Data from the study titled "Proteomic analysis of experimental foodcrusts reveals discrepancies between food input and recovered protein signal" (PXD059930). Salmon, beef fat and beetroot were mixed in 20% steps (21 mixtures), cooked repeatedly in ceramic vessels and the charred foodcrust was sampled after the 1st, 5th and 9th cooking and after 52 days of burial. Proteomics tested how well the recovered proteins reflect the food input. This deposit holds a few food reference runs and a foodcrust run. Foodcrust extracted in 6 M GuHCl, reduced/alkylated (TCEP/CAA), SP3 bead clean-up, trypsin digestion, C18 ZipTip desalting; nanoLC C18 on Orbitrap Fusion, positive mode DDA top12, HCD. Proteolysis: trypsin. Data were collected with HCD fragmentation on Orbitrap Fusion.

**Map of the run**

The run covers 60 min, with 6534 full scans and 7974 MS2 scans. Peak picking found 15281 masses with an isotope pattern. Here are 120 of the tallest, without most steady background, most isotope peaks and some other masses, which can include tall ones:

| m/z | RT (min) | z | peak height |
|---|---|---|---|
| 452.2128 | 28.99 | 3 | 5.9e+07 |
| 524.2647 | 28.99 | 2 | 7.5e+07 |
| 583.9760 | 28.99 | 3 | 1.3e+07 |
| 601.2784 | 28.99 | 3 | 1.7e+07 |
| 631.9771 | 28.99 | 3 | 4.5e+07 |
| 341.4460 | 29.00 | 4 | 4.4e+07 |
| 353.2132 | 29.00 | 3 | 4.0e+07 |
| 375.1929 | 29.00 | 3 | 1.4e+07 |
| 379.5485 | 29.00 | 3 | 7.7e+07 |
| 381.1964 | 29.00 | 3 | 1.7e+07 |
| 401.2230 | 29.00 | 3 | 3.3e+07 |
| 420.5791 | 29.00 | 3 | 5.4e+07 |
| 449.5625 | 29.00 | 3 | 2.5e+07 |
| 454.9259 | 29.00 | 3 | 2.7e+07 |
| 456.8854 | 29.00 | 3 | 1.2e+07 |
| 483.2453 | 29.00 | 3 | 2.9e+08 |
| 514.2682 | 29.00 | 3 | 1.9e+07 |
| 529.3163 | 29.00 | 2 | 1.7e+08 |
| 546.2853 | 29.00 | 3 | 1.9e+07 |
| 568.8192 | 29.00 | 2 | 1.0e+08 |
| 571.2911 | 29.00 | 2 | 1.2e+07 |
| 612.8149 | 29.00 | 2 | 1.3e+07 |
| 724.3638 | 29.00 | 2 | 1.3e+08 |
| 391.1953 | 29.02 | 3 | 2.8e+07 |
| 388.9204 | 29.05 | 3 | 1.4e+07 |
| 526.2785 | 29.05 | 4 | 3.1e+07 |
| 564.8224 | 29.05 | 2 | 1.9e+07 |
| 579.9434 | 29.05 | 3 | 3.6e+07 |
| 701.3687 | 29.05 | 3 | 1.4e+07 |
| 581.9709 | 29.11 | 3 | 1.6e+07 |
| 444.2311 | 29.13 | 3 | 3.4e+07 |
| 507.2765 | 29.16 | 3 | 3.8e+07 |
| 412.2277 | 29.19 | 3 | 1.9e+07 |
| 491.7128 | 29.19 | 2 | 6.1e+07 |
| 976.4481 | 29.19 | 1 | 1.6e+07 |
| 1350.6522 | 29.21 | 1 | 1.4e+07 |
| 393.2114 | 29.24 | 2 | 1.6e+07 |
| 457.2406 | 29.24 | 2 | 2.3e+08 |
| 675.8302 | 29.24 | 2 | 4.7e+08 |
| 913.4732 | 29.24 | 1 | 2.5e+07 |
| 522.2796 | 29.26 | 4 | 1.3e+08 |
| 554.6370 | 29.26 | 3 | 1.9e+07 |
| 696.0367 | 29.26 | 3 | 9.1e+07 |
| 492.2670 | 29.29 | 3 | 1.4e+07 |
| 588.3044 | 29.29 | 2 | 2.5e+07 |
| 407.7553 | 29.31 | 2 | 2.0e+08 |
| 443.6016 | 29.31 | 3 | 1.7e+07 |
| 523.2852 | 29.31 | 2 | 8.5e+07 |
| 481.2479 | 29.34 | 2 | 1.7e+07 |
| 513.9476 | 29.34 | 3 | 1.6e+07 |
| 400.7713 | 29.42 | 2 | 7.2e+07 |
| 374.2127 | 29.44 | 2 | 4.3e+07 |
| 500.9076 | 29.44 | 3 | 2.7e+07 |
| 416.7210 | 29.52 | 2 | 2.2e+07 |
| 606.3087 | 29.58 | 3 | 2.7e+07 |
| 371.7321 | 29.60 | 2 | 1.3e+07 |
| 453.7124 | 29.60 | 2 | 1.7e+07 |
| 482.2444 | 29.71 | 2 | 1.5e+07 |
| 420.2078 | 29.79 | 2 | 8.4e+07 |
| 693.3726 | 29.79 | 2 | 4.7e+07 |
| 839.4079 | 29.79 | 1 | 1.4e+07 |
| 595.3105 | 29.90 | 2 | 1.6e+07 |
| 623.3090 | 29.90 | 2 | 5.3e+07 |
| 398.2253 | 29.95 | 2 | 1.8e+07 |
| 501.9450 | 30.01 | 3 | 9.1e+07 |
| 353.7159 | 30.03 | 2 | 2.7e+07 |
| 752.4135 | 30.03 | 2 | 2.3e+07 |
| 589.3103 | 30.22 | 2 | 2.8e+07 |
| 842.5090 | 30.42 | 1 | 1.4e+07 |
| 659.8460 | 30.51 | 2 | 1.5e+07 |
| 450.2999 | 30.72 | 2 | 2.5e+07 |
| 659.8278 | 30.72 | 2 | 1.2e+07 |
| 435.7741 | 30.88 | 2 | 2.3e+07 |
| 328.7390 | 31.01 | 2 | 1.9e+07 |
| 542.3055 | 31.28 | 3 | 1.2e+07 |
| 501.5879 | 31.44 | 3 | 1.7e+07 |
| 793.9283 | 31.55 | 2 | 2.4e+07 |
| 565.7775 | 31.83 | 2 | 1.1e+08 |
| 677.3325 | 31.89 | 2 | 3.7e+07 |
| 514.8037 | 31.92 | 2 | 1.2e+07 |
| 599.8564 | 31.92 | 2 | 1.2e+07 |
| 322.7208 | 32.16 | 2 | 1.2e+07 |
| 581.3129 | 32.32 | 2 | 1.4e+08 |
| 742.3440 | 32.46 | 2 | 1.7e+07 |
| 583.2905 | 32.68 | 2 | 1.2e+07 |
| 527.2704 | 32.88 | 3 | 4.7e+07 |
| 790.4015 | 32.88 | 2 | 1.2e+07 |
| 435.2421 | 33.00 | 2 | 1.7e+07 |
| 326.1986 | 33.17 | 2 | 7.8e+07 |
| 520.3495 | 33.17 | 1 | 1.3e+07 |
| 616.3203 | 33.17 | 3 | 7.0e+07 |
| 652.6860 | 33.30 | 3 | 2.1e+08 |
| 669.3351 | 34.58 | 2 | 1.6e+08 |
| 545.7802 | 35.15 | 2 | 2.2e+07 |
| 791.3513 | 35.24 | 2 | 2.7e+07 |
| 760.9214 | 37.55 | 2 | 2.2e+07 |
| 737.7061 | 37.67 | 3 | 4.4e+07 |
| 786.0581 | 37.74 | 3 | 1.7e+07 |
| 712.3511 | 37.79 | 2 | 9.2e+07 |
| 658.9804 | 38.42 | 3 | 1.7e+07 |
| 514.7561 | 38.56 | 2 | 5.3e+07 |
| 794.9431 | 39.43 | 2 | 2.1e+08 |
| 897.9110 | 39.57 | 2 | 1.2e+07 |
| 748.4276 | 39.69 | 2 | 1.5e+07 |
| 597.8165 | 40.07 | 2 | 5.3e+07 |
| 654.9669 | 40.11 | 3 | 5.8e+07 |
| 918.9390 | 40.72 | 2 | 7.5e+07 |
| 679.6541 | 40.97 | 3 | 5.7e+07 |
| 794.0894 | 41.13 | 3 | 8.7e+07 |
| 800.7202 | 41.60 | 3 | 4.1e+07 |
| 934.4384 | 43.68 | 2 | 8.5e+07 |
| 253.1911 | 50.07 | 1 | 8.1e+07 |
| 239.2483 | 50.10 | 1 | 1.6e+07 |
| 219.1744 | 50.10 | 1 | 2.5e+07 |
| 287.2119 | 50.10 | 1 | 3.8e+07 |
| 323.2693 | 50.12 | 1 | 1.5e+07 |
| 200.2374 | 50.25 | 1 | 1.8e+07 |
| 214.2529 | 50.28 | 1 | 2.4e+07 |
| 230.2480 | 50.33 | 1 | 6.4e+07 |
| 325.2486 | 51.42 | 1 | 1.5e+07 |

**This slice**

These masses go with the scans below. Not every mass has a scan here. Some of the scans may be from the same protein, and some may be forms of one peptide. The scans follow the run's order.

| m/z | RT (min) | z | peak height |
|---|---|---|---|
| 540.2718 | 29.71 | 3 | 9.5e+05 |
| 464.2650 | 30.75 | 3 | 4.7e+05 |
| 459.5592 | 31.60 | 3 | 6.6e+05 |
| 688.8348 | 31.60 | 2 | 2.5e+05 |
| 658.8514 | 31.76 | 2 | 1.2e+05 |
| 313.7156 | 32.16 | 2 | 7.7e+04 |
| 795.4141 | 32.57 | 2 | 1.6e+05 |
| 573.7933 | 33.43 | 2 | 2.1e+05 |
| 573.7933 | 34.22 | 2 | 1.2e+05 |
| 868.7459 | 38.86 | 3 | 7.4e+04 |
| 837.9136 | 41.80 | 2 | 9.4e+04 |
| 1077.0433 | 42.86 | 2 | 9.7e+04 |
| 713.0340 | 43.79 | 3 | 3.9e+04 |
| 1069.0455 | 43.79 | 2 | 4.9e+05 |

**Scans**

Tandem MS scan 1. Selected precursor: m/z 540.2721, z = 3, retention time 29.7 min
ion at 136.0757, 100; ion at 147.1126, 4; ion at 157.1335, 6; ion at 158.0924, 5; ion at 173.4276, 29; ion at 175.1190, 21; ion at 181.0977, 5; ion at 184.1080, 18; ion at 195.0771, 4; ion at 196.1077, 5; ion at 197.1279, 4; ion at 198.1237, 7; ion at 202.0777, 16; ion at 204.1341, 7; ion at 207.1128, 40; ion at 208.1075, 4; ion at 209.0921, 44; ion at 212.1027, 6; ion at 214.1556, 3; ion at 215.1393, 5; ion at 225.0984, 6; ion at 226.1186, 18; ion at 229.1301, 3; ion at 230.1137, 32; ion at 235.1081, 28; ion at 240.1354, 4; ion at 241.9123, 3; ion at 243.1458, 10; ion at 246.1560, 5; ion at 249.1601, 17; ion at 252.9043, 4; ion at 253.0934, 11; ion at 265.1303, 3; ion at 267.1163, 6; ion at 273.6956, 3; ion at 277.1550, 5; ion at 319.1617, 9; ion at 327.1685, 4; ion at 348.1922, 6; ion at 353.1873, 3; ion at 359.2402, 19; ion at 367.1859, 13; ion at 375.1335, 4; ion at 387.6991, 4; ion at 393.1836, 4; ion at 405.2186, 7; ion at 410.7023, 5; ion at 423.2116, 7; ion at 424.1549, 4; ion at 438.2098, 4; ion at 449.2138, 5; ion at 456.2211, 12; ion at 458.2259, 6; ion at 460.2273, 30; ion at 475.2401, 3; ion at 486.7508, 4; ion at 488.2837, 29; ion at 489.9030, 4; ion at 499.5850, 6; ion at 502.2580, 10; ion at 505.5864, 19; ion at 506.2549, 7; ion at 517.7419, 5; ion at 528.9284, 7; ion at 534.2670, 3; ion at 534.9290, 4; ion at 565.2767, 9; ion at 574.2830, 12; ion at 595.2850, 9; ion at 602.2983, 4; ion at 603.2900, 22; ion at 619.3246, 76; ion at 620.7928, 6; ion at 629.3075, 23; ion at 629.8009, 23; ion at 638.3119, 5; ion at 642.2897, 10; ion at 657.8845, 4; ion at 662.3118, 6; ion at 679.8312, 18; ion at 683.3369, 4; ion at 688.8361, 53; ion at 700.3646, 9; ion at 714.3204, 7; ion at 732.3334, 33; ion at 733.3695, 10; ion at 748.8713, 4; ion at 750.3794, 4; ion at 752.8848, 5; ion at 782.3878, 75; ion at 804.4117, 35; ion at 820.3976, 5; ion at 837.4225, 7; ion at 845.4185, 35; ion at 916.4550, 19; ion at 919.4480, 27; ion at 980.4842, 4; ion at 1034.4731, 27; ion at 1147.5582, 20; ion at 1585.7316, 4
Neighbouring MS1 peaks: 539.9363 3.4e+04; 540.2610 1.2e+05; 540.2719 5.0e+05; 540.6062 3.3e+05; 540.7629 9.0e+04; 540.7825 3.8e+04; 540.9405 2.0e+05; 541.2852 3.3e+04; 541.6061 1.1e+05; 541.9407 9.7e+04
Peaks accounted for: 175.1190 y(1)+ +R, 246.1560 y(2)+ +A, 359.2402 y(3)+ +I, 488.2837 y(4)+ +E, 619.3246 y(5)+ +M, 782.3878 y(6)+ +Y, 919.4480 y(7)+ +H, 460.2273 y(7)++, 1034.4731 y(8)+ +D, 517.7419 y(8)++, 1147.5582 y(9)+ +I, 574.2830 y(9)++, 638.3119 y(10)++ +Q, 688.8361 y(11)++ +T, 752.8848 y(12)++ +K, 502.2580 y(12)+++, 243.1458 b(2)+ +NK, 700.3646 b(6)+, 837.4225 b(7)+ +H, 158.0924 y(1)-NH3+, 229.1301 y(2)-NH3+, 602.2983 y(5)-NH3+, 565.2767 y(9)-H2O++, 629.3075 y(10)-H2O++, 629.8009 y(10)-NH3++, 679.8312 y(11)-H2O++, 226.1186 b(2)-NH3+, 327.1685 b(3)-NH3+, 683.3369 b(6)-NH3+, 820.3976 b(7)-NH3+, 410.7023 b(7)-NH3++, 534.2670 precursor-H2O+++, 212.1027 int TQ-H2O, 225.0984 int DH-CO, 230.1137 int TQ, 253.0934 int DH, 424.1549 int YME, 458.2259 int TQID, 136.0757 imm Y
Leading candidate: NKTQIDHYMEIAR (confident)
Source protein: Reticulon (LOC106608589, A0ABM3F2I1, Salmo salar)

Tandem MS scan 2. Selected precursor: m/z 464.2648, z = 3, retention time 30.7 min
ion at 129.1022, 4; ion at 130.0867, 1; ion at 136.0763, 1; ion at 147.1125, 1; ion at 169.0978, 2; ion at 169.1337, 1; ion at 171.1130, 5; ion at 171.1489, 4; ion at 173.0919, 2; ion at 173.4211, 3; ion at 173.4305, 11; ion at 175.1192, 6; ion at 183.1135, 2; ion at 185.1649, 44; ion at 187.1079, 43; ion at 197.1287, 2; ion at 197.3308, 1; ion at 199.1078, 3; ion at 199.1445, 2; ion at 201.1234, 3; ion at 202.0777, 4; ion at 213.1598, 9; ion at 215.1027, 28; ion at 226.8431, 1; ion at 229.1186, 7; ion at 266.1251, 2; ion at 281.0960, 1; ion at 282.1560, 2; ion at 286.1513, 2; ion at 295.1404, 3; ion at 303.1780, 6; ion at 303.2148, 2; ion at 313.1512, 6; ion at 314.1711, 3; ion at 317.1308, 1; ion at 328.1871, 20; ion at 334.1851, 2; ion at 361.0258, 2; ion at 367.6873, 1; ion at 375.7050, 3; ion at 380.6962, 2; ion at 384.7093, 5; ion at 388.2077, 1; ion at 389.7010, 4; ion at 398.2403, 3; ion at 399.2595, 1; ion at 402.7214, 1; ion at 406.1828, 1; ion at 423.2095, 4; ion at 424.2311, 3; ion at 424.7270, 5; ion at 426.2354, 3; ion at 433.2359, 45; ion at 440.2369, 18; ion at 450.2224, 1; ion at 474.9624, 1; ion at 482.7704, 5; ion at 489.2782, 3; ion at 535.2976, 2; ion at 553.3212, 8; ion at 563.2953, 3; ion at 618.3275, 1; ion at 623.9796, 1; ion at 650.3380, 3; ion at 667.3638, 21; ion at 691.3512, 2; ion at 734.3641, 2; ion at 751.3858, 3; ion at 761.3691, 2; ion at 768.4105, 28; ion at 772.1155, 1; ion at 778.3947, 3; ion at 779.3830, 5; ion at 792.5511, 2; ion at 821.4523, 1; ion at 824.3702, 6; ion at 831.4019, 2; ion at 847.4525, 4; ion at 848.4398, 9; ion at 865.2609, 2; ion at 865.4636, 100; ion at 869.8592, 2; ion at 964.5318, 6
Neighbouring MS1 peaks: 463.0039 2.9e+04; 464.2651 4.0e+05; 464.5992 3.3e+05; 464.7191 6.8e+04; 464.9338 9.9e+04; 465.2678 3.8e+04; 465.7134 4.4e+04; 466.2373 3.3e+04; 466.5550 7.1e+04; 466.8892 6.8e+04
Peaks accounted for: 175.1192 y(1)+ +R, 303.1780 y(2)+ +Q, 440.2369 y(3)+ +H, 553.3212 y(4)+ +I, 667.3638 y(5)+ +N, 334.1851 y(5)++, 768.4105 y(6)+ +T, 384.7093 y(6)++, 865.4636 y(7)+ +P, 433.2359 y(7)++, 964.5318 y(8)+ +V, 482.7704 y(8)++, 213.1598 b(2)+ +VL, 328.1871 b(3)+ +D, 286.1513 y(2)-NH3+, 423.2095 y(3)-NH3+, 650.3380 y(5)-NH3+, 751.3858 y(6)-NH3+, 375.7050 y(6)-H2O++, 847.4525 y(7)-H2O+, 848.4398 y(7)-NH3+, 424.2311 y(7)-H2O++, 424.7270 y(7)-NH3++, 185.1649 a(2)+, 169.1337 int VP-CO, 171.1130 int PT-CO, 171.1489 int VV-CO, 187.1079 int DV-CO, 197.1287 int VP, 199.1078 int PT, 199.1445 int VV, 201.1234 int LD-CO, 215.1027 int DV, 229.1186 int LD, 266.1251 int HQ, 295.1404 int PTN-H2O, 313.1512 int PTN, 314.1711 int DVV, 426.2354 int PTNI, 563.2953 int PTNIH, 691.3512 int PTNIHQ
Leading candidate: VLDVVPTNIHQR (confident)
Source protein: Fructose-1,6-bisphosphatase isozyme 2 (fbp2, B5DGL9, Salmo salar)

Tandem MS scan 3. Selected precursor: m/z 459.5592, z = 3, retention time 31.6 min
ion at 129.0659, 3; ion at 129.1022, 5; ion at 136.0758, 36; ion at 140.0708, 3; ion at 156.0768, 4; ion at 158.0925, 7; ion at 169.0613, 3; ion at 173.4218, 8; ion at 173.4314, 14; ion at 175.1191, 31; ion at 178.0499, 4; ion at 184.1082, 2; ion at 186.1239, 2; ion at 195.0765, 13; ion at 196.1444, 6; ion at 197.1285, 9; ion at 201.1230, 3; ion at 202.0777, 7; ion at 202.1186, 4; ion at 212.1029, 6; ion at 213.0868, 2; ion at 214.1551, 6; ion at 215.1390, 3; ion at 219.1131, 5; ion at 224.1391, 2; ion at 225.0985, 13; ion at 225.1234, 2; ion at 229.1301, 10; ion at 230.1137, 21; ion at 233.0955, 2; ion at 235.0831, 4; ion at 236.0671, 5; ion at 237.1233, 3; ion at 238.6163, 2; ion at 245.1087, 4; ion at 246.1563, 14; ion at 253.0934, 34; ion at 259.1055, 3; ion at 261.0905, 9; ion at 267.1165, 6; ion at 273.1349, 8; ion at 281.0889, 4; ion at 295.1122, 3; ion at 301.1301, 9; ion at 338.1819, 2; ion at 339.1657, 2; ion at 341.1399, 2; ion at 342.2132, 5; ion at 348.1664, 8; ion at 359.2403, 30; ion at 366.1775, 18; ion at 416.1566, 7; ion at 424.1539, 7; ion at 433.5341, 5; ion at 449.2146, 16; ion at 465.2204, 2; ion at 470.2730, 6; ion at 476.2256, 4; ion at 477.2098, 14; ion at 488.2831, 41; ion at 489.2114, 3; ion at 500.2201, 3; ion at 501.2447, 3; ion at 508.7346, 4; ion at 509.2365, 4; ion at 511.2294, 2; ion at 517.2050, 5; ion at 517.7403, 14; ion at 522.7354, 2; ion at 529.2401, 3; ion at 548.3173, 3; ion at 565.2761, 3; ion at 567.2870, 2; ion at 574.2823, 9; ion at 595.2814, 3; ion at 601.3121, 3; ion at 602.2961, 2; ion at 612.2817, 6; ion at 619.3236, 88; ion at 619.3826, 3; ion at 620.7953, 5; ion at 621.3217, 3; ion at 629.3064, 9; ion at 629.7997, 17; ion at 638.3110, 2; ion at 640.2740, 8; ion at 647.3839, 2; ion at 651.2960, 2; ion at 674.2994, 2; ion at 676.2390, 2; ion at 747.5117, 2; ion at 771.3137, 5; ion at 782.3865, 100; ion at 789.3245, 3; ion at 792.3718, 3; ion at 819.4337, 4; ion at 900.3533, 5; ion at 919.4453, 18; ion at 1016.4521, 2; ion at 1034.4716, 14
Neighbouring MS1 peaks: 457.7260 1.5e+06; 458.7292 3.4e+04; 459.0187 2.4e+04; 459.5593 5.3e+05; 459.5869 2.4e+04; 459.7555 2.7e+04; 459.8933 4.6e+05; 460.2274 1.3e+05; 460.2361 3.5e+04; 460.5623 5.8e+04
Relative to scan 1, the neutral mass is about 242.14 Da lighter. Recurring here: that scan's y(4)+, y(5)+, y(6)+, y(7)+, y(8)+, y(8)++, y(9)++ and y(10)++. Shifted by that mass: that scan's b(7)+ to 595.2814 (b(5)+ here).
Peaks accounted for: 175.1191 y(1)+ +R, 246.1563 y(2)+ +A, 359.2403 y(3)+ +I, 488.2831 y(4)+ +E, 619.3236 y(5)+ +M, 782.3865 y(6)+ +Y, 919.4453 y(7)+ +H, 1034.4716 y(8)+ +D, 517.7403 y(8)++, 574.2823 y(9)++ +I, 638.3110 y(10)++ +Q, 230.1137 b(2)+ +TQ, 595.2814 b(5)+ +IDH, 158.0925 y(1)-NH3+, 229.1301 y(2)-NH3+, 342.2132 y(3)-NH3+, 470.2730 y(4)-H2O+, 601.3121 y(5)-H2O+, 602.2961 y(5)-NH3+, 508.7346 y(8)-H2O++, 565.2761 y(9)-H2O++, 629.3064 y(10)-H2O++, 629.7997 y(10)-NH3++, 212.1029 b(2)-H2O+, 213.0868 b(2)-NH3+, 202.1186 a(2)+, 567.2870 a(5)+, 225.0985 int DH-CO, 233.0955 int ME-CO, 253.0934 int DH, 261.0905 int ME, 267.1165 int YM-CO, 273.1349 int HY-CO, 295.1122 int YM, 301.1301 int HY, 366.1775 int IDH, 416.1566 int DHY, 424.1539 int YME, 529.2401 int IDHY, 136.0758 imm Y, 509.2365 y(8)-H2O++ 13C
Leading candidate: TQIDHYMEIAR (confident)
Source protein: Reticulon (LOC106608589, A0ABM3F2I1, Salmo salar)

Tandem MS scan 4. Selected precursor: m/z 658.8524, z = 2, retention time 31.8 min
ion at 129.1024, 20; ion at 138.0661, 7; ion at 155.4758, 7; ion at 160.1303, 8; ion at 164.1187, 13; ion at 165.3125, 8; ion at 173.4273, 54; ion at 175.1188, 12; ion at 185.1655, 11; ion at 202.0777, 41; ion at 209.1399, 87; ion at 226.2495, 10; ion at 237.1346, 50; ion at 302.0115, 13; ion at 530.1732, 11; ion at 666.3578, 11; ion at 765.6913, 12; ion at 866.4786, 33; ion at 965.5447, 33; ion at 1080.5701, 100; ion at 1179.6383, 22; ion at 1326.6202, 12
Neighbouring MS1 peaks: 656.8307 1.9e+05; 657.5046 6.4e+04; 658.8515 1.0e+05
Peaks accounted for: 175.1188 y(1)+ +R, 666.3578 y(5)+, 866.4786 y(7)+ +SL, 965.5447 y(8)+ +V, 1080.5701 y(9)+ +D, 1179.6383 y(10)+ +V, 237.1346 b(2)+ +HV, 209.1399 a(2)+
Leading candidate: HVDVSLTYINR (confident)
Source protein: Reticulon (rtnt3, B5DG77, Salmo salar)

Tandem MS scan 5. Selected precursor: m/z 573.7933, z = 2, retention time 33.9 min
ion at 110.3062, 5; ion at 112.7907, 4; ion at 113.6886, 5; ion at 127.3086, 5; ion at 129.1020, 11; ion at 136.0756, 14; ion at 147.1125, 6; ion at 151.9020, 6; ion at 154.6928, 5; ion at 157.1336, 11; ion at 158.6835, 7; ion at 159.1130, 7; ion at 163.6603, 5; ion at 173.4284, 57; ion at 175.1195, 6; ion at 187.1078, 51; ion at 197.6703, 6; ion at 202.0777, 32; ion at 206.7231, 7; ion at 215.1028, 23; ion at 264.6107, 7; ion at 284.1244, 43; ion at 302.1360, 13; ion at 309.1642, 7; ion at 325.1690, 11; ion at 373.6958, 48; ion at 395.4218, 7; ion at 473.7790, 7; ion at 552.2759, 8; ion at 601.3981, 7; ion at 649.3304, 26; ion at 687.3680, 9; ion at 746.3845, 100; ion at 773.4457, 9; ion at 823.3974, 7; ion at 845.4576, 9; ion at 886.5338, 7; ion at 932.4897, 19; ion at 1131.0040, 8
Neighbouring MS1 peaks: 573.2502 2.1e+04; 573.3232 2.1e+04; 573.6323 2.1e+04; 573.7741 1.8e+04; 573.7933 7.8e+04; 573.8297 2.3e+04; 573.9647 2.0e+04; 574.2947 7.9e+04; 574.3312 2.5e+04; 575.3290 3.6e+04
Peaks accounted for: 175.1195 y(1)+ +R, 552.2759 y(4)+ +ETF, 649.3304 y(5)+ +P, 325.1690 y(5)++, 746.3845 y(6)+ +P, 373.6958 y(6)++, 845.4576 y(7)+ +V, 932.4897 y(8)+ +S, 215.1028 b(2)+ +DV, 302.1360 b(3)+ +S, 284.1244 b(3)-H2O+, 187.1078 a(2)+
Leading candidate: DVSVPPETFR (confident)
Source protein: Reticulon (LOC106608589, A0ABM3F2I1, Salmo salar)

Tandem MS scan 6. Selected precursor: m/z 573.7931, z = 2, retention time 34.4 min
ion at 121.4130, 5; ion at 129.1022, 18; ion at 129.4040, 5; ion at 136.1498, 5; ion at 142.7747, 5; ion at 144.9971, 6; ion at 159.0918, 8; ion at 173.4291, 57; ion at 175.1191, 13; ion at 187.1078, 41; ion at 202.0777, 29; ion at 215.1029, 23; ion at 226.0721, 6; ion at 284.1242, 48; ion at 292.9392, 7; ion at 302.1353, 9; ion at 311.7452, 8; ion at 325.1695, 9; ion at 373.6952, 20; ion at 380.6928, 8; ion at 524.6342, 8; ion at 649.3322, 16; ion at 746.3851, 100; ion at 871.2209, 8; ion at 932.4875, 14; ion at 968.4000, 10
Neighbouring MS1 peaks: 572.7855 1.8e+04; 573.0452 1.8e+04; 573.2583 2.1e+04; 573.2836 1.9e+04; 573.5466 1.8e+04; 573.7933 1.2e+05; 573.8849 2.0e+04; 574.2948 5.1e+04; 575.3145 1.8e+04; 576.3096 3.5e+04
The same precursor as scan 5. Recurring here: that scan's b(2)+, b(3)+, y(1)+, y(5)+, y(5)++, y(6)+, y(6)++ and y(8)+.
Peaks accounted for: 175.1191 y(1)+ +R, 649.3322 y(5)+, 325.1695 y(5)++, 746.3851 y(6)+ +P, 373.6952 y(6)++, 932.4875 y(8)+ +SV, 215.1029 b(2)+ +DV, 302.1353 b(3)+ +S, 284.1242 b(3)-H2O+, 187.1078 a(2)+
Leading candidate: DVSVPPETFR (confident)
Source protein: Reticulon (LOC106608589, A0ABM3F2I1, Salmo salar)

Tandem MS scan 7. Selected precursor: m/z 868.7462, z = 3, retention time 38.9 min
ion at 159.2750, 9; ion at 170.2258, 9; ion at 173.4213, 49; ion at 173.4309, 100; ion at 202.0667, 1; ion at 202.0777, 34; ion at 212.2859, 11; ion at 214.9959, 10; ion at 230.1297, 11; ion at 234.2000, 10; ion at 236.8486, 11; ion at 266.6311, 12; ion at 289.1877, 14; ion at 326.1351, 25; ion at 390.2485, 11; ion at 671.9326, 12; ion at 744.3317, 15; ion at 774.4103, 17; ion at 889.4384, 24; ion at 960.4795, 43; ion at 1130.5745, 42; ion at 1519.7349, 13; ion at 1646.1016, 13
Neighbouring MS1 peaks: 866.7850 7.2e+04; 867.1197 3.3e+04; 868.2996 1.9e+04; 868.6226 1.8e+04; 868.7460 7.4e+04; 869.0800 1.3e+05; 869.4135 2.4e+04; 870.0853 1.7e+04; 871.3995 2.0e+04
Peaks accounted for: 289.1877 y(3)+ +AAK, 774.4103 y(8)+, 889.4384 y(9)+ +D, 960.4795 y(10)+ +A, 1130.5745 y(12)+ +GL, 1519.7349 y(16)+, 326.1351 b(3)+ +[Acetyl]-ADP
Leading candidate: [Acetyl]-ADPMTQSAQISSSQGLADGQNSVAAK (fairly confident)
Source protein: Reticulon (rtnt3, B5DG77, Salmo salar)

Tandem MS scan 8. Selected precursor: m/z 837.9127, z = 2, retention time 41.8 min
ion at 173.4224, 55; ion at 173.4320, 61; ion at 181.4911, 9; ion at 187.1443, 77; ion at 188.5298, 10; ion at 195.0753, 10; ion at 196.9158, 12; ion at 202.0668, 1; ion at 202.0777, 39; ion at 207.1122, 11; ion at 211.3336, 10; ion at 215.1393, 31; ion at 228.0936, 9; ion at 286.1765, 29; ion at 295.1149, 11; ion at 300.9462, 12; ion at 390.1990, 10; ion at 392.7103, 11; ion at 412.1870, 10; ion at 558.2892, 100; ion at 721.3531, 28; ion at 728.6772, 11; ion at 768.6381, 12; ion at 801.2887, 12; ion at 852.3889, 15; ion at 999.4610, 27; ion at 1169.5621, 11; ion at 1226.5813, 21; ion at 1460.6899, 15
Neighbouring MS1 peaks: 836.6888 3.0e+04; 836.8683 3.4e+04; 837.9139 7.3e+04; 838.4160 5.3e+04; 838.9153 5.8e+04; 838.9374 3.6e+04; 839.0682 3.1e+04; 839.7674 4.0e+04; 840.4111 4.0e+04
Peaks accounted for: 390.1990 y(3)+ +NEK, 558.2892 y(5)+ +PA, 721.3531 y(6)+ +Y, 852.3889 y(7)+ +M, 999.4610 y(8)+ +F, 1169.5621 y(10)+ +GI, 1226.5813 y(11)+ +G, 1460.6899 y(13)+ +AY, 215.1393 b(2)+ +TI, 286.1765 b(3)+ +A, 187.1443 a(2)+
Leading candidate: TIAYGGIFMYPANEK (confident)
Source protein: Fructose-1,6-bisphosphatase isozyme 2 (fbp2, B5DGL9, Salmo salar)

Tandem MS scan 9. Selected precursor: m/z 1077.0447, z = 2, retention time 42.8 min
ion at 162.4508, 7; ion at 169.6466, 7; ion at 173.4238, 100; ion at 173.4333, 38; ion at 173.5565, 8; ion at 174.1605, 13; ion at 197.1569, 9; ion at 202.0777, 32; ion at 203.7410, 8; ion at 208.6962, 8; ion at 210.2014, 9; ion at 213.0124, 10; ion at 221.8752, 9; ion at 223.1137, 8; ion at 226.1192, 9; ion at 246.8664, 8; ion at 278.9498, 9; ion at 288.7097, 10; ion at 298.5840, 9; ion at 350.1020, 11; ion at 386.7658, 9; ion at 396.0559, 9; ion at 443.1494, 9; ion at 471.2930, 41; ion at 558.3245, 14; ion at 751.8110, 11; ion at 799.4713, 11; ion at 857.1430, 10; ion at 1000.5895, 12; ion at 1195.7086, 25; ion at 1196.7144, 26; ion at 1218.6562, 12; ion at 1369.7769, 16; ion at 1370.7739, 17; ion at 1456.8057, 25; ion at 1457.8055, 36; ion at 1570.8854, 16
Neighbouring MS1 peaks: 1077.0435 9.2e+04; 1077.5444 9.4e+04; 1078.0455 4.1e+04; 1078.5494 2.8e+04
Peaks accounted for: 471.2930 y(4)+, 558.3245 y(5)+ +S, 799.4713 y(7)+ +IQ, 1195.7086 y(11)+, 1369.7769 y(13)+ +SS, 1456.8057 y(14)+ +S, 350.1020 b(3)+ +M[Oxidation]SD, 1196.7144 y(11)+ 13C, 1370.7739 y(13)+ 13C, 1457.8055 y(14)+ 13C
Leading candidate: M[Oxidation]SDSFLSSSPVSLIQSPQVK (fairly confident)
Source protein: Reticulon (LOC106608589, A0ABM3F2I1, Salmo salar)

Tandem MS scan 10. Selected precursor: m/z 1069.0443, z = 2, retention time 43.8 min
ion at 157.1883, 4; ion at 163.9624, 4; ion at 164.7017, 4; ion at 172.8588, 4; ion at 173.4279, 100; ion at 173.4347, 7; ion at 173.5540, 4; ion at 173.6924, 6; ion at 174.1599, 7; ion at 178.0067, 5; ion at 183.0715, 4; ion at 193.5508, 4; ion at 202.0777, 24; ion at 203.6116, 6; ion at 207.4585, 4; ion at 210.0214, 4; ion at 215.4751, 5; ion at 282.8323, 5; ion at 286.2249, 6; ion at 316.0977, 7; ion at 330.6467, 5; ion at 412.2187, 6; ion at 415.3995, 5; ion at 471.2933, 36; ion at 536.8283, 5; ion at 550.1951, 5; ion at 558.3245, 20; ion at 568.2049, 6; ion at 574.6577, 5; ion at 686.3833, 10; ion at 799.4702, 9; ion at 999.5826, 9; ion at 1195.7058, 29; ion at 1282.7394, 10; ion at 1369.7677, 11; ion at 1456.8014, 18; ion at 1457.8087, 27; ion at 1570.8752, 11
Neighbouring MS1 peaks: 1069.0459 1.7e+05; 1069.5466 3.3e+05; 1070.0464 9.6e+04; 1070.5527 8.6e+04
Relative to scan 9, the neutral mass is about 16.00 Da lighter. Recurring here: that scan's y(4)+, y(5)+, y(7)+, y(11)+, y(13)+ and y(14)+.
Peaks accounted for: 471.2933 y(4)+, 558.3245 y(5)+ +S, 686.3833 y(6)+ +Q, 799.4702 y(7)+ +I, 999.5826 y(9)+ +SL, 1195.7058 y(11)+ +PV, 1282.7394 y(12)+ +S, 1369.7677 y(13)+ +S, 1456.8014 y(14)+ +S, 568.2049 b(5)+, 316.0977 b(3)-H2O+, 550.1951 b(5)-H2O+, 412.2187 int SPQV, 1457.8087 y(14)+ 13C
Leading candidate: MSDSFLSSSPVSLIQSPQVK (confident)
Source protein: Reticulon (LOC106608589, A0ABM3F2I1, Salmo salar)

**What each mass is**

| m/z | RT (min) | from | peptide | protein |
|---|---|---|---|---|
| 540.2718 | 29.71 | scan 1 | NKTQIDHYMEIAR | Reticulon (A0ABM3F2I1) |
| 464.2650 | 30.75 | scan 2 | VLDVVPTNIHQR | fbp2 |
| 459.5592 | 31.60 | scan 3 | TQIDHYMEIAR | Reticulon (A0ABM3F2I1) |
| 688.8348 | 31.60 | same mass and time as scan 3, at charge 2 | TQIDHYMEIAR | Reticulon (A0ABM3F2I1) |
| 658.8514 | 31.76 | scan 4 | HVDVSLTYINR | rtnt3 |
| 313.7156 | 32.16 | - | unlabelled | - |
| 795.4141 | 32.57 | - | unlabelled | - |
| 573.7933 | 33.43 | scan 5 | DVSVPPETFR | Reticulon (A0ABM3F2I1) |
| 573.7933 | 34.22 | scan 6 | DVSVPPETFR | Reticulon (A0ABM3F2I1) |
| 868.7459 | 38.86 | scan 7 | [Acetyl]-ADPMTQSAQISSSQGLADGQNSVAAK | rtnt3 |
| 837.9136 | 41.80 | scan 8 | TIAYGGIFMYPANEK | fbp2 |
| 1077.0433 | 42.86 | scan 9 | M[Oxidation]SDSFLSSSPVSLIQSPQVK | Reticulon (A0ABM3F2I1) |
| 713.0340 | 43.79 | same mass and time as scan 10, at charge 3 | MSDSFLSSSPVSLIQSPQVK | Reticulon (A0ABM3F2I1) |
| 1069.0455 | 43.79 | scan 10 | MSDSFLSSSPVSLIQSPQVK | Reticulon (A0ABM3F2I1) |

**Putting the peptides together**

- Scans 1, 3, 5, 6, 9 and 10: 4 peptides of Reticulon (LOC106608589, A0ABM3F2I1, Salmo salar). These scans cover residues 31-50, 124-133 and 202-214 of its 238 residues.
- Scans 2 and 8: 2 peptides of Fructose-1,6-bisphosphatase isozyme 2 (fbp2, B5DGL9, Salmo salar). These scans cover residues 261-275 and 308-319 of its 341 residues.
- Scans 4 and 7: 2 peptides of Reticulon (rtnt3, B5DG77, Salmo salar). These scans cover residues 2-27 and 135-145 of its 238 residues.